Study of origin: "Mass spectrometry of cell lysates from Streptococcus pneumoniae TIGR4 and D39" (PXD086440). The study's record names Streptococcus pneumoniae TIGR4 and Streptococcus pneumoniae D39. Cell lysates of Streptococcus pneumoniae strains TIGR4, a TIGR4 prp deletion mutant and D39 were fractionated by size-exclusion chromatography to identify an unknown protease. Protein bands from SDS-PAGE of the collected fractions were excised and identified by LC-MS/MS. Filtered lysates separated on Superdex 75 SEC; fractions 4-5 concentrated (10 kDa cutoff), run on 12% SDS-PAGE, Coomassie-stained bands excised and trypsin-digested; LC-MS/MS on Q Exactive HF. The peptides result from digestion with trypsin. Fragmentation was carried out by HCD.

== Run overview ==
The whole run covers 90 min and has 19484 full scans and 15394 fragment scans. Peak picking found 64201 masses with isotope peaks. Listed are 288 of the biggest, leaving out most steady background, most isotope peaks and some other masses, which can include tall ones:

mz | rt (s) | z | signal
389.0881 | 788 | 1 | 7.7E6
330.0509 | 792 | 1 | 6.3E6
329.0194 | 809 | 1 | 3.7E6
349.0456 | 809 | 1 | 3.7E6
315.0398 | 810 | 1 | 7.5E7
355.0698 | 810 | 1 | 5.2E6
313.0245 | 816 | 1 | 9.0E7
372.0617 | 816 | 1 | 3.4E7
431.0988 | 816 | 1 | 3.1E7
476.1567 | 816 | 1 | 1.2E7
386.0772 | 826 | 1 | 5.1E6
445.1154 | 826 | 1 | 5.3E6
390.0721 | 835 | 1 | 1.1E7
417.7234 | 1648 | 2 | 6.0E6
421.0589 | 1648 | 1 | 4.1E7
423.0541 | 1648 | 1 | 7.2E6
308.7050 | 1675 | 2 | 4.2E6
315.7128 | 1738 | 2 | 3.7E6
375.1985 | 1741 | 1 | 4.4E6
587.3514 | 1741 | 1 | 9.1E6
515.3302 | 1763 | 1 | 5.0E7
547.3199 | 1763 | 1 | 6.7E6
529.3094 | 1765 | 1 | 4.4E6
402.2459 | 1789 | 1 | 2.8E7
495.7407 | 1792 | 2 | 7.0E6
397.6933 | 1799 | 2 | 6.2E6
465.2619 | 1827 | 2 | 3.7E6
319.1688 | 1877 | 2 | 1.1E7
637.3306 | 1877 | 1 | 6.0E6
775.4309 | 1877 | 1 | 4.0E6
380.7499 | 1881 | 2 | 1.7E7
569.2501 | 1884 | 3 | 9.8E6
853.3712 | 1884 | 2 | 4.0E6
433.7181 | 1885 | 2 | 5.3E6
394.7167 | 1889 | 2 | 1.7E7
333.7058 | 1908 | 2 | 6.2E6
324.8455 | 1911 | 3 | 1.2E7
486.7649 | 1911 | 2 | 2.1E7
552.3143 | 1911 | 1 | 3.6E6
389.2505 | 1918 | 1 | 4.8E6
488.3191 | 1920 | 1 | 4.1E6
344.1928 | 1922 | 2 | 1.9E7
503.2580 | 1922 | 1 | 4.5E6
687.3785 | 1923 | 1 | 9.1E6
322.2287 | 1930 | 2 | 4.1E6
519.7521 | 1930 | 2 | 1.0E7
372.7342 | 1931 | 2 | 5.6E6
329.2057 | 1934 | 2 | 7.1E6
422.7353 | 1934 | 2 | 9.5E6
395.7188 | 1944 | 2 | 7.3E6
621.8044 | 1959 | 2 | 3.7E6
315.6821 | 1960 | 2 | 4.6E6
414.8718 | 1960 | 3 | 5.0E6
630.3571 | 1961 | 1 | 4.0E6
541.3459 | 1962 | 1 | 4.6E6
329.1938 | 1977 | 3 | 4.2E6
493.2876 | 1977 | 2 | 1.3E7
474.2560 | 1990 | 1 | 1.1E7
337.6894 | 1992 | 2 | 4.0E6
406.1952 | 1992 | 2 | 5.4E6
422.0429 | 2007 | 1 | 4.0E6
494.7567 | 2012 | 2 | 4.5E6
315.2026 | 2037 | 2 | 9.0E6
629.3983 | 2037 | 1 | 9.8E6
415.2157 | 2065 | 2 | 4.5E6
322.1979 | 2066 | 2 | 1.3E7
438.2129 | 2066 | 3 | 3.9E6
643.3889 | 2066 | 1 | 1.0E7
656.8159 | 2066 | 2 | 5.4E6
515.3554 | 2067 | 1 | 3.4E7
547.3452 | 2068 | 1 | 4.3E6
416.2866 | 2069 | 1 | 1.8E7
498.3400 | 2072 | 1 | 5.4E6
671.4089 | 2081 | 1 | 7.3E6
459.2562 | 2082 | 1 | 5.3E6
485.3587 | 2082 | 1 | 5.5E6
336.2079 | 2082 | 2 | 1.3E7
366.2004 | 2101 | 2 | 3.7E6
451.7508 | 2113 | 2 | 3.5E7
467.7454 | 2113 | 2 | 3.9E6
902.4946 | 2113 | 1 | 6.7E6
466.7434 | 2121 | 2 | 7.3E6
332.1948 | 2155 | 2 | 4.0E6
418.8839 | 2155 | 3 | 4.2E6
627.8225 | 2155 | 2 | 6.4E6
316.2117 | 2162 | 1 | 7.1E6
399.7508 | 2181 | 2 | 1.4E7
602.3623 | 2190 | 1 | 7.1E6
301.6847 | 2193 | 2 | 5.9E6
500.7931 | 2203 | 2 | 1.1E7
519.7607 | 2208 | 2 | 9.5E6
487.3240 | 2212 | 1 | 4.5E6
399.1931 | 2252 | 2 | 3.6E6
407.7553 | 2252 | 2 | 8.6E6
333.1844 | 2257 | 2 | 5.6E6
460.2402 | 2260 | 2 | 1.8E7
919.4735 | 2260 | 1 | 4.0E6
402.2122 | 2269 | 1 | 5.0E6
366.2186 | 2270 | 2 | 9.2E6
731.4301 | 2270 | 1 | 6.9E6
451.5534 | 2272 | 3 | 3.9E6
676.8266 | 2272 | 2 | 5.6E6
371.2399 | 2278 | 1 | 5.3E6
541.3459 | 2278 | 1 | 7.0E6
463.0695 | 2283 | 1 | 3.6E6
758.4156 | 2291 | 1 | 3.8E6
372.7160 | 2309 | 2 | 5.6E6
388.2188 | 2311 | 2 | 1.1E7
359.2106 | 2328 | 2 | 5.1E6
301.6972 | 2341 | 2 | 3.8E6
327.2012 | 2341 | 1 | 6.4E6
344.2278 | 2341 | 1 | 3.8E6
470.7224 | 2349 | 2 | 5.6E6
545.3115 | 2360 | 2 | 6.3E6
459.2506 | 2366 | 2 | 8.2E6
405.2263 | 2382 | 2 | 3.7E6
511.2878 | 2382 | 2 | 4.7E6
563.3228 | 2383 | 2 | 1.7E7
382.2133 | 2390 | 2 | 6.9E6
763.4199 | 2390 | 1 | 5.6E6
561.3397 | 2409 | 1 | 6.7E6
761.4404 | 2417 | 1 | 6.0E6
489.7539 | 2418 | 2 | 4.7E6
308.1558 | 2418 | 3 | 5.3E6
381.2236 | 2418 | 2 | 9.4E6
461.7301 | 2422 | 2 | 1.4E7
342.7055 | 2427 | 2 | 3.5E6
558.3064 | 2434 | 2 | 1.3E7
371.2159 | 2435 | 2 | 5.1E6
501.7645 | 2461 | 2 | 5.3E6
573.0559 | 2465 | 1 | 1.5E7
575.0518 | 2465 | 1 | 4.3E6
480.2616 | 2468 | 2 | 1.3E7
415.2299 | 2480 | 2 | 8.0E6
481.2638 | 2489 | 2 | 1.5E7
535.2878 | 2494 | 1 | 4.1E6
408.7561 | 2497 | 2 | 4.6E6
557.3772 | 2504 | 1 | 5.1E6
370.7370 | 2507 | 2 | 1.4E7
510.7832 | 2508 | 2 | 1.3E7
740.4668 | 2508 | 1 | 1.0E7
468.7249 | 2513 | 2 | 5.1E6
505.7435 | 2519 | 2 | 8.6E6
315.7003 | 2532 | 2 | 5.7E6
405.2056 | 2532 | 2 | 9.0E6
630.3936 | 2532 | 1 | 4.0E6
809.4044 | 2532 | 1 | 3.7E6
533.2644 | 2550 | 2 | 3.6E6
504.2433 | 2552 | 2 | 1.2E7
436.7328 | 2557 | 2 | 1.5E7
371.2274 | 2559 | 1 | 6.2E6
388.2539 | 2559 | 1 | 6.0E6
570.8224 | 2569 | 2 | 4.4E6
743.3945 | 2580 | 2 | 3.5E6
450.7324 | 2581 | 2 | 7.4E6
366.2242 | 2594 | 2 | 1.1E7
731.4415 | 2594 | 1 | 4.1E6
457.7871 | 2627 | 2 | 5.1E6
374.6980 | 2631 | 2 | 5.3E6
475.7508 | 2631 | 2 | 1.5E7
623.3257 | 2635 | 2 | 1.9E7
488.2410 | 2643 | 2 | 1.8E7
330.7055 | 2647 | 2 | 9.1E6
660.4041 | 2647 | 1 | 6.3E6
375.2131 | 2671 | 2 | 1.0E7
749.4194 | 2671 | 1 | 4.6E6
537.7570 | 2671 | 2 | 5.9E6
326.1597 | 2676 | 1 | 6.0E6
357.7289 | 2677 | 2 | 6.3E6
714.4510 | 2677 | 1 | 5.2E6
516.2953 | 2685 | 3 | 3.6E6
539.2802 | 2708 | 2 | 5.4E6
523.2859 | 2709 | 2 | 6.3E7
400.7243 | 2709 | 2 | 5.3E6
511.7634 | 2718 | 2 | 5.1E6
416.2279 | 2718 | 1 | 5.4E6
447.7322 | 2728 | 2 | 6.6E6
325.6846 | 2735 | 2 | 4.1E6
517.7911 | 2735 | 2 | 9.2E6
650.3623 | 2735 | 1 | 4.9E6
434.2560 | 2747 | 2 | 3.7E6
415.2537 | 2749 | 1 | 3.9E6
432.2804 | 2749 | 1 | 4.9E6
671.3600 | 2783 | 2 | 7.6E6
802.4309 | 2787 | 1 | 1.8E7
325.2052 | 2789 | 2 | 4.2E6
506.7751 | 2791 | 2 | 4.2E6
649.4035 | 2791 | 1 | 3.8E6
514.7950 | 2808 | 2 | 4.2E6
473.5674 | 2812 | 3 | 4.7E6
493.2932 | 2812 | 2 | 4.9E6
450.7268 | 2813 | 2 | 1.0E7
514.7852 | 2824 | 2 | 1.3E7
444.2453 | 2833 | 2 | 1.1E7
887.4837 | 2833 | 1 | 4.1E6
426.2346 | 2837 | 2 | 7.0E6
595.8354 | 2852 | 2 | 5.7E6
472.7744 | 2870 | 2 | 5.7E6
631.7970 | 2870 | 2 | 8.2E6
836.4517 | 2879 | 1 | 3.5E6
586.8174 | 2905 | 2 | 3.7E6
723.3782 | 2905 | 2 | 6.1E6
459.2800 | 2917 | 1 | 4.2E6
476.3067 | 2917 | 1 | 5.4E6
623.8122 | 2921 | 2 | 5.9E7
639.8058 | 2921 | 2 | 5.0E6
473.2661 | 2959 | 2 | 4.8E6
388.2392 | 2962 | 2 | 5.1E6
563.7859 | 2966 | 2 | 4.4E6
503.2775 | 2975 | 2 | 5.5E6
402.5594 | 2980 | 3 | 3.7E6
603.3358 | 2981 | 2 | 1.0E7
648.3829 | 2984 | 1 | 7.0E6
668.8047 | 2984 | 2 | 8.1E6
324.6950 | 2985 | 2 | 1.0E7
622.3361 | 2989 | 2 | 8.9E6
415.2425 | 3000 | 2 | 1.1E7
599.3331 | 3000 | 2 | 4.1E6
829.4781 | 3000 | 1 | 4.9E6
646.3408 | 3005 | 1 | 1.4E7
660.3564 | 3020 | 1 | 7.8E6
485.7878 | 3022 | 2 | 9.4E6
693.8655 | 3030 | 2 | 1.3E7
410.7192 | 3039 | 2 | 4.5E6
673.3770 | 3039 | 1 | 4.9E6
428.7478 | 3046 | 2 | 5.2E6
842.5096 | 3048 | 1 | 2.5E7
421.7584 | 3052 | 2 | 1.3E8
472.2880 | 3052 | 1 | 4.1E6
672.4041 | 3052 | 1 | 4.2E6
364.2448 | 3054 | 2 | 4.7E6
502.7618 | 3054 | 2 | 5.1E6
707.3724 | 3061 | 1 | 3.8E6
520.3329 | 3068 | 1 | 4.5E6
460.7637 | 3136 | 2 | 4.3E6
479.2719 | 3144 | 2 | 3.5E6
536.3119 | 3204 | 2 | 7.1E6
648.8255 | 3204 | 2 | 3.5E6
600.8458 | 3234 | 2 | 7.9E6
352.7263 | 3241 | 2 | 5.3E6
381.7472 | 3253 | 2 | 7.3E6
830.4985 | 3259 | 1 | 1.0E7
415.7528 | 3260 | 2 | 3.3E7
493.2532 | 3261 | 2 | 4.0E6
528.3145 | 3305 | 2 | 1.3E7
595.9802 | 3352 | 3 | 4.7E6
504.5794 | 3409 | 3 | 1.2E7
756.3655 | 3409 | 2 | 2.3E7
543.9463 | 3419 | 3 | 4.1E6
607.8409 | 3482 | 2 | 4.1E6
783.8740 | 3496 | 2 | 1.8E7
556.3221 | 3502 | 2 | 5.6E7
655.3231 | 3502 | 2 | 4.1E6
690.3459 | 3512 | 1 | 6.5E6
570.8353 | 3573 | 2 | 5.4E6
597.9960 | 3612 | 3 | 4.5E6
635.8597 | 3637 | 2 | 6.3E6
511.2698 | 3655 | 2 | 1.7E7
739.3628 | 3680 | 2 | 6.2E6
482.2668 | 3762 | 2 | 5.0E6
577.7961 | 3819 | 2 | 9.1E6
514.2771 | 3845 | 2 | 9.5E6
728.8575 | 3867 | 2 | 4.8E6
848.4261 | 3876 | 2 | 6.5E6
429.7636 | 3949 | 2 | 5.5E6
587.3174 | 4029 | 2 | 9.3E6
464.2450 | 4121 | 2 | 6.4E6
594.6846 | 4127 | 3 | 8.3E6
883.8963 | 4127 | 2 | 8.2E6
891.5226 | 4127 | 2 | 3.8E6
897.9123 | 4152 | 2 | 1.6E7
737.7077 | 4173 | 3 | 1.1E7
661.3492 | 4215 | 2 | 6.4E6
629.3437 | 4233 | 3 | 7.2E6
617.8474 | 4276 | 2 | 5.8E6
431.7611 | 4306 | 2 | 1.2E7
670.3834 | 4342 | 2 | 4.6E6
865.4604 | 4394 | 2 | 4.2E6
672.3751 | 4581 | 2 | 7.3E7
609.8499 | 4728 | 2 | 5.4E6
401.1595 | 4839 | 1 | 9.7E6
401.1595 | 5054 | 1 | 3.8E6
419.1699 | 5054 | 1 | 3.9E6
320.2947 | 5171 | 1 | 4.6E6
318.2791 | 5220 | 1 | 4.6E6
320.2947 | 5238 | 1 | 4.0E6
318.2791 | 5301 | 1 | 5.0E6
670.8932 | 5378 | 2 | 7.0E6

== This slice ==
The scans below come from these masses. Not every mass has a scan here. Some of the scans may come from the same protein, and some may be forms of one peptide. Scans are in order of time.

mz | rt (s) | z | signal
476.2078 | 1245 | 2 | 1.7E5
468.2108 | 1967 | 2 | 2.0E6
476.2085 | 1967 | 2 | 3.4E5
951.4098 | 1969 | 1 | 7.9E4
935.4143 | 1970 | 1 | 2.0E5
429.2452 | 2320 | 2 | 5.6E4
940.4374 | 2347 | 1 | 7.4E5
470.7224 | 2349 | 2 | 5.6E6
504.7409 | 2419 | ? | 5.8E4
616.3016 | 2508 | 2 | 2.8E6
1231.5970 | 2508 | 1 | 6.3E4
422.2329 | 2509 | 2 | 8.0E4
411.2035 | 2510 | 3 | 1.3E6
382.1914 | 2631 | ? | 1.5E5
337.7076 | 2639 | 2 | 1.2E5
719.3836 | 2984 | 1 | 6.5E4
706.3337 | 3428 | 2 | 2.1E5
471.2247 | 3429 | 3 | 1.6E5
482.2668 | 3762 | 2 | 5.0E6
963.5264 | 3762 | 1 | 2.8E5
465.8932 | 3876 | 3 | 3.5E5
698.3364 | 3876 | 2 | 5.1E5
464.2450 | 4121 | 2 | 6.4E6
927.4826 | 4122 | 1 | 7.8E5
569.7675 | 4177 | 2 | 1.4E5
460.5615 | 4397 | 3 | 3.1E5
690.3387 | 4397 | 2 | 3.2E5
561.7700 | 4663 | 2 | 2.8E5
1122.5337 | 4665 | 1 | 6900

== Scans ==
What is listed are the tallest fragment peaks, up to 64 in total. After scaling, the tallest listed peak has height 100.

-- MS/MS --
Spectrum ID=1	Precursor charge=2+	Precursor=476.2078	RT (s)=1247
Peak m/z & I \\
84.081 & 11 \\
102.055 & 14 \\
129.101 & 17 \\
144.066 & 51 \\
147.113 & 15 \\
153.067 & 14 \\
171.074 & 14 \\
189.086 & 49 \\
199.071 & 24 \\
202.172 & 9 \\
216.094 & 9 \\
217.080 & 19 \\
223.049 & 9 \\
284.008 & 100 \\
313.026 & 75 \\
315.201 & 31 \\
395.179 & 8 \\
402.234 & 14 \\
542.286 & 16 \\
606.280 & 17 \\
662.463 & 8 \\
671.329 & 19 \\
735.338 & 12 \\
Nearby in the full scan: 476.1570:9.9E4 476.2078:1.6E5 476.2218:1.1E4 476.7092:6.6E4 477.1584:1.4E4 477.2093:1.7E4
Interpreted peaks:
84.081 K-NH3 immonium
102.055 E immonium
129.101 y1-H2O
147.113 y1
189.086 a2
199.071 b2-H2O
217.080 b2
315.201 y3
402.234 y4
606.280 y6
671.329 y7-CH4SO
735.338 y7
Sequence: DTEGM[Oxidation]SPAK [99%]

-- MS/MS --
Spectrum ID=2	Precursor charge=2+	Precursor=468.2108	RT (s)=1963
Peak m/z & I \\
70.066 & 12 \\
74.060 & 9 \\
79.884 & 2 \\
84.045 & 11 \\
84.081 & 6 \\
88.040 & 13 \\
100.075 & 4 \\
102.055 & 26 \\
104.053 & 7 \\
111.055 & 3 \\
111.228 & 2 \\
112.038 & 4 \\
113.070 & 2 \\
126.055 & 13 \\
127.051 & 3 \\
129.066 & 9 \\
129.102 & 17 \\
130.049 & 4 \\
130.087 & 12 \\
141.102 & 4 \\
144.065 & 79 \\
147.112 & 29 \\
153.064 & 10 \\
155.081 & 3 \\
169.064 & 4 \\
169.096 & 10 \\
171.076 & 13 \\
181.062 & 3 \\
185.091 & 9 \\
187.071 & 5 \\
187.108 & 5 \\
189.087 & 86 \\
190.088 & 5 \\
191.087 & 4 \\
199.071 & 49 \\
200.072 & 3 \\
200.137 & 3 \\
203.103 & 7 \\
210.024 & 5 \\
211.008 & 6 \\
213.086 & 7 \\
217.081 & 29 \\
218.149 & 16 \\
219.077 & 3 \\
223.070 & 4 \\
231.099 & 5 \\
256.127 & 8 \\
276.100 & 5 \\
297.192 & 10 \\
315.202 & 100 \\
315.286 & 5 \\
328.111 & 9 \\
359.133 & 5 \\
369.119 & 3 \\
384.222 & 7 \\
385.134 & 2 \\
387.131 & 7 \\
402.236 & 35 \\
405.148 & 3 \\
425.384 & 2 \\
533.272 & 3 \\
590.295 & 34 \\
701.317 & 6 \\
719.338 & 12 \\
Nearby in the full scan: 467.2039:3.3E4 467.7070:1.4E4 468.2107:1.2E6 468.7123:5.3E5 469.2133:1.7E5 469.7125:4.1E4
Against scan 1, the neutral mass is about 15.99 Da lighter. Recurring here: scan 1's b2, y1, y3 and y4. Moved by the same mass: that scan's y6 to 590.295, y7 to 719.338.
Interpreted peaks:
70.066 P immonium
74.060 T immonium
84.045 E-H2O immonium
84.081 K-NH3 immonium
88.040 a1
102.055 E immonium
104.053 M immonium
129.102 y1-H2O
130.087 y1-NH3
141.102 internal PA-CO
147.112 y1
169.096 internal PA
185.091 internal SP
187.071 internal EG
189.087 a2
199.071 b2-H2O
200.137 y2-H2O
203.103 internal TE-CO
213.086 internal TE-H2O
217.081 b2
218.149 y2
219.077 internal MS
231.099 internal TE
256.127 internal SPA
276.100 internal GMS
297.192 y3-H2O
315.202 y3
328.111 b3-H2O
384.222 y4-H2O
385.134 b4-H2O
402.236 y4
533.272 y5
590.295 y6
719.338 y7
Sequence: DTEGMSPAK [99%]

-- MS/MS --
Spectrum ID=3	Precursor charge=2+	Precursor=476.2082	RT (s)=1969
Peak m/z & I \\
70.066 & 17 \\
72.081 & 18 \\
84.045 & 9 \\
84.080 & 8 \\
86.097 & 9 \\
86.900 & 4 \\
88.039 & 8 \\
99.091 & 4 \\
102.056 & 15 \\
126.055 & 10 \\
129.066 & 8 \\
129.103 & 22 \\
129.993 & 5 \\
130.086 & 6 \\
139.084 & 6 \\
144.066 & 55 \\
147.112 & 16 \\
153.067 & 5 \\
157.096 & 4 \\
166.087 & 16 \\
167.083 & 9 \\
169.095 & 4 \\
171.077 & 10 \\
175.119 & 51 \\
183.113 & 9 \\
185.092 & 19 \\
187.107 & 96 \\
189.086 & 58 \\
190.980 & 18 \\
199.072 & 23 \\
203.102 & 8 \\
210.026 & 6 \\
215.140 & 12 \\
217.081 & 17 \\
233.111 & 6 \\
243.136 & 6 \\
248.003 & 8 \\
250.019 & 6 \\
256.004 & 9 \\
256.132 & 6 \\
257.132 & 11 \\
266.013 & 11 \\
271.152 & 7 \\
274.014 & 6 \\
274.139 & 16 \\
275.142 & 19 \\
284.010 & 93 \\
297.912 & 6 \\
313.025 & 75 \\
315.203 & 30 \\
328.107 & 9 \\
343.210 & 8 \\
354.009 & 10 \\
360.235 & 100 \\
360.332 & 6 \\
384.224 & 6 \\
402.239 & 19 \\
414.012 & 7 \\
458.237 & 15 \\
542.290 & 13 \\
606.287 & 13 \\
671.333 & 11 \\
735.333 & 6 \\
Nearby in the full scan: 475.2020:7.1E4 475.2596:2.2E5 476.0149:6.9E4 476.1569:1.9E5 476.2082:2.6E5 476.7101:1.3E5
Same precursor as scan 1, but 12 min later. The peaks in common include scan 1's b2, y1, y3, y4, y6 and y7.
Interpreted peaks:
70.066 P immonium
84.045 E-H2O immonium
84.080 K-NH3 immonium
88.039 a1
102.056 E immonium
129.103 y1-H2O
130.086 y1-NH3
147.112 y1
189.086 a2
199.072 b2-H2O
217.081 b2
275.142 y5(2+)
315.203 y3
328.107 b3-H2O
384.224 y4-H2O
402.239 y4
542.290 y6-CH4SO
606.287 y6
671.333 y7-CH4SO
735.333 y7
Sequence: DTEGM[Oxidation]SPAK [99%]

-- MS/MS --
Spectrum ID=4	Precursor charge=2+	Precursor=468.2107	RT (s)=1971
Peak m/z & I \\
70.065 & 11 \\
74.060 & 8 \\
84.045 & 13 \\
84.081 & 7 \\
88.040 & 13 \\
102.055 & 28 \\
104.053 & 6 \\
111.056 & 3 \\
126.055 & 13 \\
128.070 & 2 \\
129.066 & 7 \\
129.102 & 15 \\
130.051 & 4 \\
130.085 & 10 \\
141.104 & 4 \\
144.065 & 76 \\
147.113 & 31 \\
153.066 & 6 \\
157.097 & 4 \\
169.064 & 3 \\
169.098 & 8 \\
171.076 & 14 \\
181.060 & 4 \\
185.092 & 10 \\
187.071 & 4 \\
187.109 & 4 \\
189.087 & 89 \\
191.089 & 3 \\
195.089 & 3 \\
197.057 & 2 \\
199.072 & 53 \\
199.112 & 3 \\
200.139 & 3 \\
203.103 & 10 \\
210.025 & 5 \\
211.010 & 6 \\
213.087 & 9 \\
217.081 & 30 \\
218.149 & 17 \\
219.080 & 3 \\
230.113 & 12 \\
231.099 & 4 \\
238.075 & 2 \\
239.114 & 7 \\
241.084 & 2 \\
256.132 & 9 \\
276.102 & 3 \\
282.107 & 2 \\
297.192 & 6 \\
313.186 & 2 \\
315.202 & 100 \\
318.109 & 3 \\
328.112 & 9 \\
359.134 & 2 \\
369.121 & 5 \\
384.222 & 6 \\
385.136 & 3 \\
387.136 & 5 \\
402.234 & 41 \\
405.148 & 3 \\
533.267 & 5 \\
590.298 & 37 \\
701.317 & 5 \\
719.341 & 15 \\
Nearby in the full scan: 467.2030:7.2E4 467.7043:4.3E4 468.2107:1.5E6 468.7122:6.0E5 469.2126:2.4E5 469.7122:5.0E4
Same precursor as scan 2 and at about the same time. The peaks in common include scan 2's b2, y1, y2, y3, y4, y6 and y7.
Interpreted peaks:
70.065 P immonium
74.060 T immonium
84.045 E-H2O immonium
84.081 K-NH3 immonium
88.040 a1
102.055 E immonium
104.053 M immonium
129.102 y1-H2O
130.085 y1-NH3
141.104 internal PA-CO
147.113 y1
157.097 internal SP-CO
169.098 internal PA
185.092 internal SP
187.071 internal EG
189.087 a2
199.072 b2-H2O
200.139 y2-H2O
203.103 internal TE-CO
213.087 internal TE-H2O
217.081 b2
218.149 y2
219.080 internal MS
231.099 internal TE
276.102 internal GMS
297.192 y3-H2O
315.202 y3
318.109 internal EGM
328.112 b3-H2O
384.222 y4-H2O
385.136 b4-H2O
402.234 y4
590.298 y6
719.341 y7
Sequence: DTEGMSPAK [99%]

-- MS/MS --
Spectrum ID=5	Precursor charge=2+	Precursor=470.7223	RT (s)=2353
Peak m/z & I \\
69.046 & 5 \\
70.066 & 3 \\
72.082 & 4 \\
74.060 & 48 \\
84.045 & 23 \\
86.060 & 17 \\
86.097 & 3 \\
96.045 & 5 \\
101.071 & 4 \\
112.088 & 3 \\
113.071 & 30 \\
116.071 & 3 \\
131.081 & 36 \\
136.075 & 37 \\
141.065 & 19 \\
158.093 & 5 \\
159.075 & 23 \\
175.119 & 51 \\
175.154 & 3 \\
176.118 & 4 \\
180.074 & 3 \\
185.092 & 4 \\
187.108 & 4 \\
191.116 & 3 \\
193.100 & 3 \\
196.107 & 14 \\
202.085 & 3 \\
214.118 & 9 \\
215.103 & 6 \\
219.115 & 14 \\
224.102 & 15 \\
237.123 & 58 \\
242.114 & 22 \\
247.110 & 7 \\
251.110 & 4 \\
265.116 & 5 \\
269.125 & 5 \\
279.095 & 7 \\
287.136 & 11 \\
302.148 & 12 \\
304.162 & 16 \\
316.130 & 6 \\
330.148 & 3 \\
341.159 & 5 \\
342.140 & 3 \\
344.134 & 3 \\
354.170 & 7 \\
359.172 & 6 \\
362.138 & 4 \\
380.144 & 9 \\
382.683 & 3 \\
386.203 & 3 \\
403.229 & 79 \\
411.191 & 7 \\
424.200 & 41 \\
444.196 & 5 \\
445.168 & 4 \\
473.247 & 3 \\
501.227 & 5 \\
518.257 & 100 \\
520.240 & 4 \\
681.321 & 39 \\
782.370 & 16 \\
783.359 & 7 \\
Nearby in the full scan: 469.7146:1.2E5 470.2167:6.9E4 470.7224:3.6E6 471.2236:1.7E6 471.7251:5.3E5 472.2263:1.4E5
Interpreted peaks:
72.082 V immonium
74.060 T immonium
84.045 E-H2O immonium
112.088 R-NH3 immonium
131.081 a2
136.075 Y immonium
141.065 b2-H2O
158.093 y1-NH3
159.075 b2
175.119 y1
187.108 internal DV-CO
215.103 internal DV
237.123 internal TY-CO
242.114 b3-H2O
247.110 internal TY-H2O
265.116 internal TY
279.095 internal YD
287.136 y2-NH3
304.162 y2
380.144 internal TYD
382.683 y6-H2O(2+)
386.203 y3-NH3
403.229 y3
501.227 y4-NH3
518.257 y4
681.321 y5
782.370 y6
Sequence: GTTYDVER [99%]

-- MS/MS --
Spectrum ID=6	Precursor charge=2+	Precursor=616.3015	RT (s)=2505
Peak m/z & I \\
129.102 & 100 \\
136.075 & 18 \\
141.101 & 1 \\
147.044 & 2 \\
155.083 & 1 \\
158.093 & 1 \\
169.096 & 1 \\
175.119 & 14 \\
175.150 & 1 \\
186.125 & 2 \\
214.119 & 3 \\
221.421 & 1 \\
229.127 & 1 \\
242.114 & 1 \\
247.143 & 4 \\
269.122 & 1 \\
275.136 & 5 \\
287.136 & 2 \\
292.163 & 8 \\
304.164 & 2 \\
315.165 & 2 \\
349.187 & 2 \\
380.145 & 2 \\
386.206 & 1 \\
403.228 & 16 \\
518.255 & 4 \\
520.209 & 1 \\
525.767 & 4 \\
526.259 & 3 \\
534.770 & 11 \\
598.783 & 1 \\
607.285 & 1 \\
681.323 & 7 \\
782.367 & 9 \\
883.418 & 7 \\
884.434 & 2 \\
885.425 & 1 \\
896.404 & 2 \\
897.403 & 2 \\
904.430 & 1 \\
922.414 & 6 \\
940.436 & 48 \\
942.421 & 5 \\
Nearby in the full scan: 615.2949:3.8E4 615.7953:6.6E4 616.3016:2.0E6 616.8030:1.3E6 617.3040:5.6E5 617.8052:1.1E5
Relative to scan 5, this peptide measures about 291.16 Da heavier. Shared peaks include that scan's y1, y2, y3, y4, y5 and y6.
Interpreted peaks:
136.075 Y immonium
158.093 y1-NH3
175.119 y1
186.125 internal KG
275.136 b2-NH3
287.136 y2-NH3
292.163 b2
304.164 y2
349.187 b3
380.145 internal TYD
386.206 y3-NH3
403.228 y3
518.255 y4
525.767 y9-H2O(2+)
526.259 y9-NH3(2+)
534.770 y9(2+)
681.323 y5
782.367 y6
883.418 y7
922.414 y8-H2O
940.436 y8
Sequence: YKGTTYDVER [99%]

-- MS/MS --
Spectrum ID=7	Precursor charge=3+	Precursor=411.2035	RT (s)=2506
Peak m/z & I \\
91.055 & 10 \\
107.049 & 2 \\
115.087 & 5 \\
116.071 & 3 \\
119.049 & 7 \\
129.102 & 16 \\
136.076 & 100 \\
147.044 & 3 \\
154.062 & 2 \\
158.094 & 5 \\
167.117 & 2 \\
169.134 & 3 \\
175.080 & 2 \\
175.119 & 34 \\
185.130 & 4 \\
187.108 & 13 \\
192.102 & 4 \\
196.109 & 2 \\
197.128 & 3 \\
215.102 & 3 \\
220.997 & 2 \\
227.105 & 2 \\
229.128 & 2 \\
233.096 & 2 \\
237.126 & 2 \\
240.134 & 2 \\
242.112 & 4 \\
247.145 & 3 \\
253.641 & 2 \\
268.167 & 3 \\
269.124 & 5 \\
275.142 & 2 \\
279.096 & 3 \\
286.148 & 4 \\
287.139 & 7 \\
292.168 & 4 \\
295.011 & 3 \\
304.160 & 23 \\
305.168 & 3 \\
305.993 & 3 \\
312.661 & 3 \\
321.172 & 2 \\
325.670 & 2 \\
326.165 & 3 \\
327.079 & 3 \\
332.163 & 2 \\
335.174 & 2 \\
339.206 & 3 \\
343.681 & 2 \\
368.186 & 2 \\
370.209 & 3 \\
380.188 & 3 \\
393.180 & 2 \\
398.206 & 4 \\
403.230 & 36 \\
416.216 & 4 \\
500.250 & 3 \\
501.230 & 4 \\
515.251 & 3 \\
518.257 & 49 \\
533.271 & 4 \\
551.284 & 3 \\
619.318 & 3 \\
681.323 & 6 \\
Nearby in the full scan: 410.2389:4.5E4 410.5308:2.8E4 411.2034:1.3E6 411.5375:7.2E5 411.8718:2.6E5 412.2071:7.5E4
The same neutral mass as scan 6, at another charge and at about the same time. Shared peaks include scan 6's b2, y1, y2, y3, y4 and y5.
Interpreted peaks:
136.076 Y immonium
158.094 y1-NH3
175.119 y1
187.108 internal DV-CO
215.102 internal DV
275.142 b2-NH3
279.096 internal YD
286.148 y2-H2O
287.139 y2-NH3
292.168 b2
304.160 y2
332.163 b3-NH3
403.230 y3
500.250 y4-H2O
501.230 y4-NH3
518.257 y4
533.271 b5-H2O
551.284 b5
681.323 y5
Sequence: YKGTTYDVER [98%]

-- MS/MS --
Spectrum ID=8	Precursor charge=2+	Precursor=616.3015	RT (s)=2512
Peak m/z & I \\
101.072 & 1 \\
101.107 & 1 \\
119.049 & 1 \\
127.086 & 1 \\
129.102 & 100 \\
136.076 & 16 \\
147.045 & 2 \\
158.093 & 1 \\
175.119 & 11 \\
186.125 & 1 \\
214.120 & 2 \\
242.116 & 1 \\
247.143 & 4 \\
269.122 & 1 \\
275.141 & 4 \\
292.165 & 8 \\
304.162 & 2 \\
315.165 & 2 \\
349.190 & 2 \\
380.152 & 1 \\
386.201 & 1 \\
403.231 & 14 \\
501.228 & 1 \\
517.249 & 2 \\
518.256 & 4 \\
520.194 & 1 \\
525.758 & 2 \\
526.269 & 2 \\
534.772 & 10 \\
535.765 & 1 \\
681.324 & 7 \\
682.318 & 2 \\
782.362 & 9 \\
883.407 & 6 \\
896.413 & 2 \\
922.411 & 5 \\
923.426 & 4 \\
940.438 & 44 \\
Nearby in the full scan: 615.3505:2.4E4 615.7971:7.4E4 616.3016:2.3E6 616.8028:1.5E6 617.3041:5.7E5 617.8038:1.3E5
Same precursor as scan 6 and at about the same time. The peaks in common include scan 6's y2, y3, y4, y5, y6, y7, y8 and y9(2+).
Interpreted peaks:
101.107 K immonium
136.076 Y immonium
158.093 y1-NH3
175.119 y1
186.125 internal KG
275.141 b2-NH3
292.165 b2
304.162 y2
349.190 b3
386.201 y3-NH3
403.231 y3
501.228 y4-NH3
518.256 y4
525.758 y9-H2O(2+)
534.772 y9(2+)
681.324 y5
782.362 y6
883.407 y7
922.411 y8-H2O
923.426 y8-NH3
940.438 y8
Sequence: YKGTTYDVER [99%]

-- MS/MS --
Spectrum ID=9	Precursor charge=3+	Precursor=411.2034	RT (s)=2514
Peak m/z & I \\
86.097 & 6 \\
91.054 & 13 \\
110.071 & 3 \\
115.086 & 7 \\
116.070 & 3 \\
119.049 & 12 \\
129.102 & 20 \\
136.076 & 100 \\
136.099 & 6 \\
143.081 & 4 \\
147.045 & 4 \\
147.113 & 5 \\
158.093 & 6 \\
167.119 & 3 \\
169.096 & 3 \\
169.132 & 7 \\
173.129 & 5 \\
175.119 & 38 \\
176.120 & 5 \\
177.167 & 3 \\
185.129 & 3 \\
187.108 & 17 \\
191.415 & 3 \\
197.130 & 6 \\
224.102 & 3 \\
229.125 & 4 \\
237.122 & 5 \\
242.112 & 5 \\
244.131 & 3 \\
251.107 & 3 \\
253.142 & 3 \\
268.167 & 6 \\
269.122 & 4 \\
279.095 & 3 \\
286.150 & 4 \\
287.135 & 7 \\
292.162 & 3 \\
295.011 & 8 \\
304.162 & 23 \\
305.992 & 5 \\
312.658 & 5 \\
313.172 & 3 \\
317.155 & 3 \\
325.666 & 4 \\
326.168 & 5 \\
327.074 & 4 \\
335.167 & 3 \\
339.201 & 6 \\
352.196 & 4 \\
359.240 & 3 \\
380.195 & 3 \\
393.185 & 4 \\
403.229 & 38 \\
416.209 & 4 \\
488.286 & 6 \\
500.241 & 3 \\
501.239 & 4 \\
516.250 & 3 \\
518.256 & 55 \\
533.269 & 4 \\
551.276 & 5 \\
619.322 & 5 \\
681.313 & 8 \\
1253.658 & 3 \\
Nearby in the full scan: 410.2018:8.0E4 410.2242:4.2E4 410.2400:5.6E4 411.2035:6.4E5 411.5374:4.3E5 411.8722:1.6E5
Same neutral mass as scan 6, in a different charge state and at about the same time. Recurring here: that scan's b2, y1, y2, y3, y4 and y5.
Interpreted peaks:
136.076 Y immonium
158.093 y1-NH3
175.119 y1
176.120 y1 iso1
279.095 internal YD
286.150 y2-H2O
287.135 y2-NH3
292.162 b2
304.162 y2
403.229 y3
500.241 y4-H2O
518.256 y4
533.269 b5-H2O
551.276 b5
681.313 y5
Sequence: YKGTTYDVER [98%]

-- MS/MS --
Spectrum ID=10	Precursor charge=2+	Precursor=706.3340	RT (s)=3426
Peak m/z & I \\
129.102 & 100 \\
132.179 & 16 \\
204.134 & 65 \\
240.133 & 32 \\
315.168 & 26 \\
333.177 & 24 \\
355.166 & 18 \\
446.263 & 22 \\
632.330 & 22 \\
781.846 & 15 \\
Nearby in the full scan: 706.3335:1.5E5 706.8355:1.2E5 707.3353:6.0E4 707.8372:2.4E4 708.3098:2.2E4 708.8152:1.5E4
Interpreted peaks:
129.102 y1-H2O
204.134 y2
240.133 b2-H2O
315.168 y3-H2O
333.177 y3
355.166 b3-H2O
446.263 y4
632.330 y5
Sequence: EKDM[Oxidation]M[Oxidation]LWLEGK [90%]

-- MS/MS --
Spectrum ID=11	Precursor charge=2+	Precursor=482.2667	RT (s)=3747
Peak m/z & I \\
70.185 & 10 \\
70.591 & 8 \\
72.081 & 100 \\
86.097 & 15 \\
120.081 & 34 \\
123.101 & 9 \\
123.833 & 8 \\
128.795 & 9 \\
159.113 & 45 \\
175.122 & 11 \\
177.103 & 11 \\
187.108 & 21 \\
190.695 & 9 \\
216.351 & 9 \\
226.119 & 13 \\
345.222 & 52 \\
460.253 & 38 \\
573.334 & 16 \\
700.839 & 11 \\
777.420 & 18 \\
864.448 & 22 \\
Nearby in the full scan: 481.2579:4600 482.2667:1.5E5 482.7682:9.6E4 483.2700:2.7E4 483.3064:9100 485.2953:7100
Interpreted peaks:
72.081 V immonium
86.097 L/I immonium
120.081 F immonium
159.113 a2
175.122 y1
187.108 b2
226.119 b3-H2O
345.222 y3
460.253 y4
573.334 y5
777.420 y7
864.448 y8
Sequence: VSGFIDLGR [99%]

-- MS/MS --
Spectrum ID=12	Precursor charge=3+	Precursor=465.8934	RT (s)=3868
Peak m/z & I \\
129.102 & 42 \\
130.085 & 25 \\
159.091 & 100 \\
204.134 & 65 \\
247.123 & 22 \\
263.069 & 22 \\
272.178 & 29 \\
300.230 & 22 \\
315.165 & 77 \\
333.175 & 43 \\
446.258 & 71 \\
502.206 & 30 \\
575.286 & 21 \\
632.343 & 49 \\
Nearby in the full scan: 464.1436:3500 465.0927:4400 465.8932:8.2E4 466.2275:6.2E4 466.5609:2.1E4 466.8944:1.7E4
Against scan 10, the neutral mass is about 16.00 Da lighter. The peaks in common include scan 10's y2, y3, y4 and y5.
Interpreted peaks:
129.102 y1-H2O
130.085 y1-NH3
159.091 W immonium
204.134 y2
263.069 internal DM[Oxidation]
315.165 y3-H2O
333.175 y3
446.258 y4
502.206 b4-H2O
632.343 y5
Sequence: EKDM[Oxidation]MLWLEGK [70%] / EKDMM[Oxidation]LWLEGK [15%]

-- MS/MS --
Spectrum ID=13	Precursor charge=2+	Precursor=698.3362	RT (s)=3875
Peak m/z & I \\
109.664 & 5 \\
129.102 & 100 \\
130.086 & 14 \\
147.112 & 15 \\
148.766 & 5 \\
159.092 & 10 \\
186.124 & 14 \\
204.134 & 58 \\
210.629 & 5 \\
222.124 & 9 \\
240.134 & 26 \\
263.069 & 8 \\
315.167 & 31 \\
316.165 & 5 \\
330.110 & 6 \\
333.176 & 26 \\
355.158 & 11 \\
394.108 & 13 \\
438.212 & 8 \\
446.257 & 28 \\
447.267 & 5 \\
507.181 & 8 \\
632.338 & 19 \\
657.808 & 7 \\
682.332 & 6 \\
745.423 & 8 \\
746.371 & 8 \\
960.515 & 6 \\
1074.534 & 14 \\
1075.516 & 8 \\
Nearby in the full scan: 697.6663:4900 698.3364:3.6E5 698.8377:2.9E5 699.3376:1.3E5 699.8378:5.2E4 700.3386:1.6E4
Interpreted peaks:
129.102 y1-H2O
130.086 y1-NH3
147.112 y1
159.092 W immonium
186.124 y2-H2O
204.134 y2
240.134 b2-H2O
315.167 y3-H2O
333.176 y3
355.158 b3-H2O
394.108 internal DMM[Oxidation]
446.257 y4
632.338 y5
745.423 y6
Sequence: EKDMM[Oxidation]LWLEGK [50%] / EKDM[Oxidation]MLWLEGK [50%]

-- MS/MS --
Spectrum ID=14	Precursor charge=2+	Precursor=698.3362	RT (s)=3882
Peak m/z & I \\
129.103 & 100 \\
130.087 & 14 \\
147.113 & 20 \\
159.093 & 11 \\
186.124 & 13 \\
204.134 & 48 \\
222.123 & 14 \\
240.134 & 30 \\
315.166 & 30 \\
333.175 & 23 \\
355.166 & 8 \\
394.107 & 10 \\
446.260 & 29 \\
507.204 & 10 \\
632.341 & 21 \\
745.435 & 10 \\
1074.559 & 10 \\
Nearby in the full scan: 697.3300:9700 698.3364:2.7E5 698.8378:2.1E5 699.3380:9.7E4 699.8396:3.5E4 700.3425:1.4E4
Compared with scan 10, this peptide measures about 16.00 Da lighter. Shared peaks include that scan's y2, y3, y4 and y5.
Interpreted peaks:
129.103 y1-H2O
130.087 y1-NH3
147.113 y1
159.093 W immonium
186.124 y2-H2O
204.134 y2
240.134 b2-H2O
315.166 y3-H2O
333.175 y3
355.166 b3-H2O
394.107 internal DMM[Oxidation]
446.260 y4
632.341 y5
745.435 y6
Sequence: EKDMM[Oxidation]LWLEGK [50%] / EKDM[Oxidation]MLWLEGK [45%]

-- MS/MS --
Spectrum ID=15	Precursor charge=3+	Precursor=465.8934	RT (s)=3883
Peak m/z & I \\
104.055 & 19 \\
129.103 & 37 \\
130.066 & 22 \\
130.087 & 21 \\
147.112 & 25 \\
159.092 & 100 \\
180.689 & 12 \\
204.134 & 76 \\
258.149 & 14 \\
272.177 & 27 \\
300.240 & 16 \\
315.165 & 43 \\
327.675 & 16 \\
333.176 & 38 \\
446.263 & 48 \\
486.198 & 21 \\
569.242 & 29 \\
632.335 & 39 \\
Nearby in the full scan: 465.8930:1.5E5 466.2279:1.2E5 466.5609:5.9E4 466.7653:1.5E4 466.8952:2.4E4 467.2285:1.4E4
Against scan 10, the neutral mass is about 16.00 Da lighter. The peaks in common include scan 10's y2, y3, y4 and y5.
Interpreted peaks:
104.055 M immonium
129.103 y1-H2O
130.087 y1-NH3
147.112 y1
159.092 W immonium
204.134 y2
258.149 b2
315.165 y3-H2O
333.176 y3
446.263 y4
486.198 b4-H2O
632.335 y5
Sequence: EKDMM[Oxidation]LWLEGK [90%] / EKDM[Oxidation]MLWLEGK [10%]

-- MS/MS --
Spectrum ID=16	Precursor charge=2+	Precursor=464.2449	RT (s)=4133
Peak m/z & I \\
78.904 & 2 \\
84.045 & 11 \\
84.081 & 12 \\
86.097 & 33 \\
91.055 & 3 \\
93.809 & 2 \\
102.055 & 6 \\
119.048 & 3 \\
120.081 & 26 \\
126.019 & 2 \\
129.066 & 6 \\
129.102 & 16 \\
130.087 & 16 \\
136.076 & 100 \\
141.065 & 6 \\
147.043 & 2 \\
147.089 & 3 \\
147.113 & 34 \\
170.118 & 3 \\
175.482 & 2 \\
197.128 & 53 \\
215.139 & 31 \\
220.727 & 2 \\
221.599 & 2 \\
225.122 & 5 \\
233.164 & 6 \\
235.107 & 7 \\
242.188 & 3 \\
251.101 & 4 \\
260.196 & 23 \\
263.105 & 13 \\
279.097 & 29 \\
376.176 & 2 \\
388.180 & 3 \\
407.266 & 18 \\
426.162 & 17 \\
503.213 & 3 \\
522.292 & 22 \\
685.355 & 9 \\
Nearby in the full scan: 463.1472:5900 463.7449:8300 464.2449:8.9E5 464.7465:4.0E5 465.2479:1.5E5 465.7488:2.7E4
Interpreted peaks:
84.045 E-H2O immonium
84.081 K-NH3 immonium
86.097 L/I immonium
102.055 a1
120.081 F immonium
129.102 y1-H2O
130.087 y1-NH3
136.076 Y immonium
147.113 y1
215.139 a2
225.122 b2-H2O
242.188 y2-H2O
251.101 internal YD-CO
260.196 y2
279.097 internal YD
407.266 y3
503.213 b4-H2O
522.292 y4
685.355 y5
Sequence: ELYDFLK [98%]

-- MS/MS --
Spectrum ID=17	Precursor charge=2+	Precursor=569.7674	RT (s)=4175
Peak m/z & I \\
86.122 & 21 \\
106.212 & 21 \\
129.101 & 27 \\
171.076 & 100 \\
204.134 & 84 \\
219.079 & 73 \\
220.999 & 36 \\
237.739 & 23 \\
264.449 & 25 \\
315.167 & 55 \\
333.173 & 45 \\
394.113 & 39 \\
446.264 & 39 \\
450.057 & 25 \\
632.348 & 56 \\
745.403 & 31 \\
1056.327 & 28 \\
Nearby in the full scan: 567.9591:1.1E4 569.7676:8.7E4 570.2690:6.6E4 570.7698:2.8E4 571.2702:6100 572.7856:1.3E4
Compared with scan 15, this peptide measures about 257.14 Da lighter. Shared peaks include scan 15's y2, y3, y4 and y5.
Interpreted peaks:
204.134 y2
219.079 a2
315.167 y3-H2O
333.173 y3
394.113 b3
446.264 y4
632.348 y5
Sequence: DMM[Oxidation]LWLEGK [85%] / DM[Oxidation]MLWLEGK [15%]

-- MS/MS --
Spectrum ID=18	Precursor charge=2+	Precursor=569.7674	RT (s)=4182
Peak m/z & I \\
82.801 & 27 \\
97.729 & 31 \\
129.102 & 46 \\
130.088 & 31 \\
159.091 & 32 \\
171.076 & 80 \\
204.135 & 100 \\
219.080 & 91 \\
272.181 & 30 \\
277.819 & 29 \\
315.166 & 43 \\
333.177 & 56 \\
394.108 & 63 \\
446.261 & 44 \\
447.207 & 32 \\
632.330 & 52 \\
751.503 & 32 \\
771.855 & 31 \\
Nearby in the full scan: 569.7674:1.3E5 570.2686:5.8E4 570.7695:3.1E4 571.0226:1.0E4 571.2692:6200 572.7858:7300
The same precursor as scan 17 and at about the same time. Shared peaks include scan 17's b3, y2, y3 and y4.
Interpreted peaks:
129.102 y1-H2O
130.088 y1-NH3
159.091 W immonium
204.135 y2
219.080 a2
315.166 y3-H2O
333.177 y3
394.108 b3
446.261 y4
447.207 internal M[Oxidation]LW
632.330 y5
Sequence: DMM[Oxidation]LWLEGK [85%] / DM[Oxidation]MLWLEGK [15%]

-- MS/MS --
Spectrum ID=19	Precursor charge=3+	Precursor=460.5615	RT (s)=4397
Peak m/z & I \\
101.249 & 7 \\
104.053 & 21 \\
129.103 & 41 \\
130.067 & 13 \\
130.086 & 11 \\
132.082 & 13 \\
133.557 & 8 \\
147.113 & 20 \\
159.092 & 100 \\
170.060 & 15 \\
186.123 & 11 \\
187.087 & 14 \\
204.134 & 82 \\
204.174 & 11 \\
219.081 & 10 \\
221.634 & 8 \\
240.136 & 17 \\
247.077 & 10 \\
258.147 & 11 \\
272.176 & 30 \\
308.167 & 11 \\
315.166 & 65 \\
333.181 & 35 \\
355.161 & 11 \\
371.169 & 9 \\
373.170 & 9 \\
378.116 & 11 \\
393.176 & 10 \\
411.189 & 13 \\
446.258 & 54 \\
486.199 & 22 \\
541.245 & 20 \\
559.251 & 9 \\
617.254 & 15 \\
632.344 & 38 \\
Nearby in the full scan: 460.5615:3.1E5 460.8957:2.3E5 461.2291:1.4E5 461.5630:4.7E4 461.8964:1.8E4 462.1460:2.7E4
Against scan 15, the neutral mass is about 16.00 Da lighter. Recurring here: that scan's b2, y1, y2, y3, y4 and y5.
Interpreted peaks:
104.053 M immonium
129.103 y1-H2O
130.086 y1-NH3
147.113 y1
159.092 W immonium
186.123 y2-H2O
187.087 b3(2+)
204.134 y2
219.081 internal DM-CO
240.136 b2-H2O
247.077 internal DM
258.147 b2
315.166 y3-H2O
333.181 y3
355.161 b3-H2O
373.170 b3
378.116 internal DMM
446.258 y4
486.199 b4-H2O
617.254 b5-H2O
632.344 y5
Sequence: EKDMMLWLEGK [99%]

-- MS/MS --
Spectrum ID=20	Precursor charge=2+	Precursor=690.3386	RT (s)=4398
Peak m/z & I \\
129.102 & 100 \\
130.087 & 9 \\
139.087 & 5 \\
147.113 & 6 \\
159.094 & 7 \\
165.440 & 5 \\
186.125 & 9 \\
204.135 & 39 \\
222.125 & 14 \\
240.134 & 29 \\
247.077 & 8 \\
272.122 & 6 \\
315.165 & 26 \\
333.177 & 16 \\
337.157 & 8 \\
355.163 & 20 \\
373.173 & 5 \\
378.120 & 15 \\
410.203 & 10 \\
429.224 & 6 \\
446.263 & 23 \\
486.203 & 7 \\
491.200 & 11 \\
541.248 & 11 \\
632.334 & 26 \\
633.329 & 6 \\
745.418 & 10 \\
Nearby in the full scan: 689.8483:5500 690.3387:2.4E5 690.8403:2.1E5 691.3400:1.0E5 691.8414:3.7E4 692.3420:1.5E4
Same neutral mass as scan 19, in a different charge state and at about the same time. Recurring here: scan 19's b3, y1, y2, y3, y4 and y5.
Interpreted peaks:
129.102 y1-H2O
130.087 y1-NH3
147.113 y1
159.094 W immonium
186.125 y2-H2O
204.135 y2
240.134 b2-H2O
247.077 internal DM
315.165 y3-H2O
333.177 y3
355.163 b3-H2O
373.173 b3
446.263 y4
486.203 b4-H2O
491.200 internal DMML
632.334 y5
745.418 y6
Sequence: EKDMMLWLEGK [99%]

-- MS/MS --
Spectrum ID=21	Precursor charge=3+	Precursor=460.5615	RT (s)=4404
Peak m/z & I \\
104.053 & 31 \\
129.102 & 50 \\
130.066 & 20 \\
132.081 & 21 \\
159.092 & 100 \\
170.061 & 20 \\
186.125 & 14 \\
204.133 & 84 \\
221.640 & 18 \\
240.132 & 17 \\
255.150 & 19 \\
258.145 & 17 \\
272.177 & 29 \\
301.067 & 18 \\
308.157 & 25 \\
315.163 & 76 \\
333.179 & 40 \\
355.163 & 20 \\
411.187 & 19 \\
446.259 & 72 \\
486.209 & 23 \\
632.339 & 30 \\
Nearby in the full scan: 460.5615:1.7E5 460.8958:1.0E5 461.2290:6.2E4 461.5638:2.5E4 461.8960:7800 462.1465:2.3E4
Same precursor as scan 19 and at about the same time. Recurring here: scan 19's b2, y2, y3, y4 and y5.
Interpreted peaks:
104.053 M immonium
129.102 y1-H2O
159.092 W immonium
186.125 y2-H2O
204.133 y2
240.132 b2-H2O
258.145 b2
308.157 y5-NH3(2+)
315.163 y3-H2O
333.179 y3
355.163 b3-H2O
446.259 y4
632.339 y5
Sequence: EKDMMLWLEGK [99%]

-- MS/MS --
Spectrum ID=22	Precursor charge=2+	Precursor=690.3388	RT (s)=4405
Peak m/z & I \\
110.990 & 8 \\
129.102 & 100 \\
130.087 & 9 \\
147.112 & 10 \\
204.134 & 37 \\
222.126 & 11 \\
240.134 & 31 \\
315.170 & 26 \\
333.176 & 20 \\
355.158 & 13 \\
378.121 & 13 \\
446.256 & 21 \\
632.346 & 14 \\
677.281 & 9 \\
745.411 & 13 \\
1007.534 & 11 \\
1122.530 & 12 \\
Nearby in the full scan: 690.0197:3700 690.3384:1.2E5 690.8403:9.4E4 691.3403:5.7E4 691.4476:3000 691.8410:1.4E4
Same neutral mass as scan 19, at another charge and at about the same time. Recurring here: that scan's y1, y2, y3, y4 and y5.
Interpreted peaks:
129.102 y1-H2O
130.087 y1-NH3
147.112 y1
204.134 y2
240.134 b2-H2O
315.170 y3-H2O
333.176 y3
355.158 b3-H2O
446.256 y4
632.346 y5
745.411 y6
1122.530 y9
Sequence: EKDMMLWLEGK [99%]

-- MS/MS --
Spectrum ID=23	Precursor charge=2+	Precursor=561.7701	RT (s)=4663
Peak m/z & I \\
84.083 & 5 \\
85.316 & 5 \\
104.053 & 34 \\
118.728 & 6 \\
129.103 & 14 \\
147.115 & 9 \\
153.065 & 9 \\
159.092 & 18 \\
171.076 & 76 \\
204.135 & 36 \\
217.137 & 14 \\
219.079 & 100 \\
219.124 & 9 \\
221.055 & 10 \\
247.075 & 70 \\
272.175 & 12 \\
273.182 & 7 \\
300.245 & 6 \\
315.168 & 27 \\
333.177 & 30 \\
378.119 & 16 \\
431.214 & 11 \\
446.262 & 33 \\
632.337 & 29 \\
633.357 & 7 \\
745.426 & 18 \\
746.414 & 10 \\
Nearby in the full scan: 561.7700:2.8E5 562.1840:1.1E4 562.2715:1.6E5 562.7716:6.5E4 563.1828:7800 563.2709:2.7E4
Relative to scan 17, the neutral mass is about 15.99 Da lighter. Recurring here: that scan's y2, y3, y4 and y5. Moved by the same mass: that scan's b3 to 378.119.
Interpreted peaks:
104.053 M immonium
129.103 y1-H2O
147.115 y1
159.092 W immonium
204.135 y2
219.079 a2
247.075 b2
315.168 y3-H2O
333.177 y3
378.119 b3
431.214 internal MLW
446.262 y4
632.337 y5
745.426 y6
Sequence: DMMLWLEGK [99%]

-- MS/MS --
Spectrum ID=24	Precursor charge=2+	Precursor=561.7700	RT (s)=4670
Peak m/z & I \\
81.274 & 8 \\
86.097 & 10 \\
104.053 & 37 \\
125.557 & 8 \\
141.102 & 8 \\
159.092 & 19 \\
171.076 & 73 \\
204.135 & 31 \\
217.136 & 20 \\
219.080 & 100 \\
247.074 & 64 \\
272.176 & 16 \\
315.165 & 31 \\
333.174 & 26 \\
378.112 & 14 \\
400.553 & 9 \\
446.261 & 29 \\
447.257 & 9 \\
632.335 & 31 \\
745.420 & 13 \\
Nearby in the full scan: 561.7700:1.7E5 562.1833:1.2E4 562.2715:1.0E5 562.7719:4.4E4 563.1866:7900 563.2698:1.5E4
The same precursor as scan 23 and at about the same time. Recurring here: that scan's b2, b3, y2, y3, y4, y5 and y6.
Interpreted peaks:
86.097 L/I immonium
104.053 M immonium
159.092 W immonium
204.135 y2
219.080 a2
247.074 b2
315.165 y3-H2O
333.174 y3
378.112 b3
446.261 y4
632.335 y5
745.420 y6
Sequence: DMMLWLEGK [99%]

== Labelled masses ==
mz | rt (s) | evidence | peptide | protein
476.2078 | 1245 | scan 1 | DTEGM[Oxidation]SPAK | aphA-3
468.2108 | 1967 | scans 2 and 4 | DTEGMSPAK | aphA-3
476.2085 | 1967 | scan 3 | DTEGM[Oxidation]SPAK | aphA-3
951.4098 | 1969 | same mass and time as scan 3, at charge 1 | DTEGM[Oxidation]SPAK | aphA-3
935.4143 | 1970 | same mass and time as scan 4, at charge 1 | DTEGMSPAK | aphA-3
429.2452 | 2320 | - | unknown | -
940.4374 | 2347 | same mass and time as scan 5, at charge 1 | GTTYDVER | aphA-3
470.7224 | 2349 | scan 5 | GTTYDVER | aphA-3
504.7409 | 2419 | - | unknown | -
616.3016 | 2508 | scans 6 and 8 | YKGTTYDVER | aphA-3
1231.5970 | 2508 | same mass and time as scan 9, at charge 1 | YKGTTYDVER | aphA-3
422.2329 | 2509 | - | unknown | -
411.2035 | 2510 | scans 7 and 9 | YKGTTYDVER | aphA-3
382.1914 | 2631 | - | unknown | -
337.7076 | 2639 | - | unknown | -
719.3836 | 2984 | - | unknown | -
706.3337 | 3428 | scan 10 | EKDM[Oxidation]M[Oxidation]LWLEGK | aphA-3
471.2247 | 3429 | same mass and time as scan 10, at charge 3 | EKDM[Oxidation]M[Oxidation]LWLEGK | aphA-3
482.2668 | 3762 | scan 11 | VSGFIDLGR | aphA-3
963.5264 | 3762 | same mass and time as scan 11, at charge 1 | VSGFIDLGR | aphA-3
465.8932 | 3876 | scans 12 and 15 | EKDMM[Oxidation]LWLEGK (site uncertain) | aphA-3
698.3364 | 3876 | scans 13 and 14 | EKDMM[Oxidation]LWLEGK (site uncertain) | aphA-3
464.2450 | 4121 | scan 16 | ELYDFLK | aphA-3
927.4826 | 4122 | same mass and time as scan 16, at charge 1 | ELYDFLK | aphA-3
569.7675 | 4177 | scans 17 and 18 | DMM[Oxidation]LWLEGK (site uncertain) | aphA-3
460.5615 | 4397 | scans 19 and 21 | EKDMMLWLEGK | aphA-3
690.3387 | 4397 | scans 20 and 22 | EKDMMLWLEGK | aphA-3
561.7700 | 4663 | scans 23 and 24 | DMMLWLEGK | aphA-3
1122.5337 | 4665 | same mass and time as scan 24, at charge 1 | DMMLWLEGK | aphA-3

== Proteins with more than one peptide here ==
- Scans 1, 2, 3, 4, 5, 6, 7, 8, 9, 10, 11, 12, 13, 14, 15, 16, 17, 18, 19, 20, 21, 22, 23 and 24: 7 peptides of Aminoglycoside 3'-phosphotransferase (aphA-3, A4F5E0). These scans cover residues 22-30, 50-70, 170-176 and 203-211 of its 264 residues.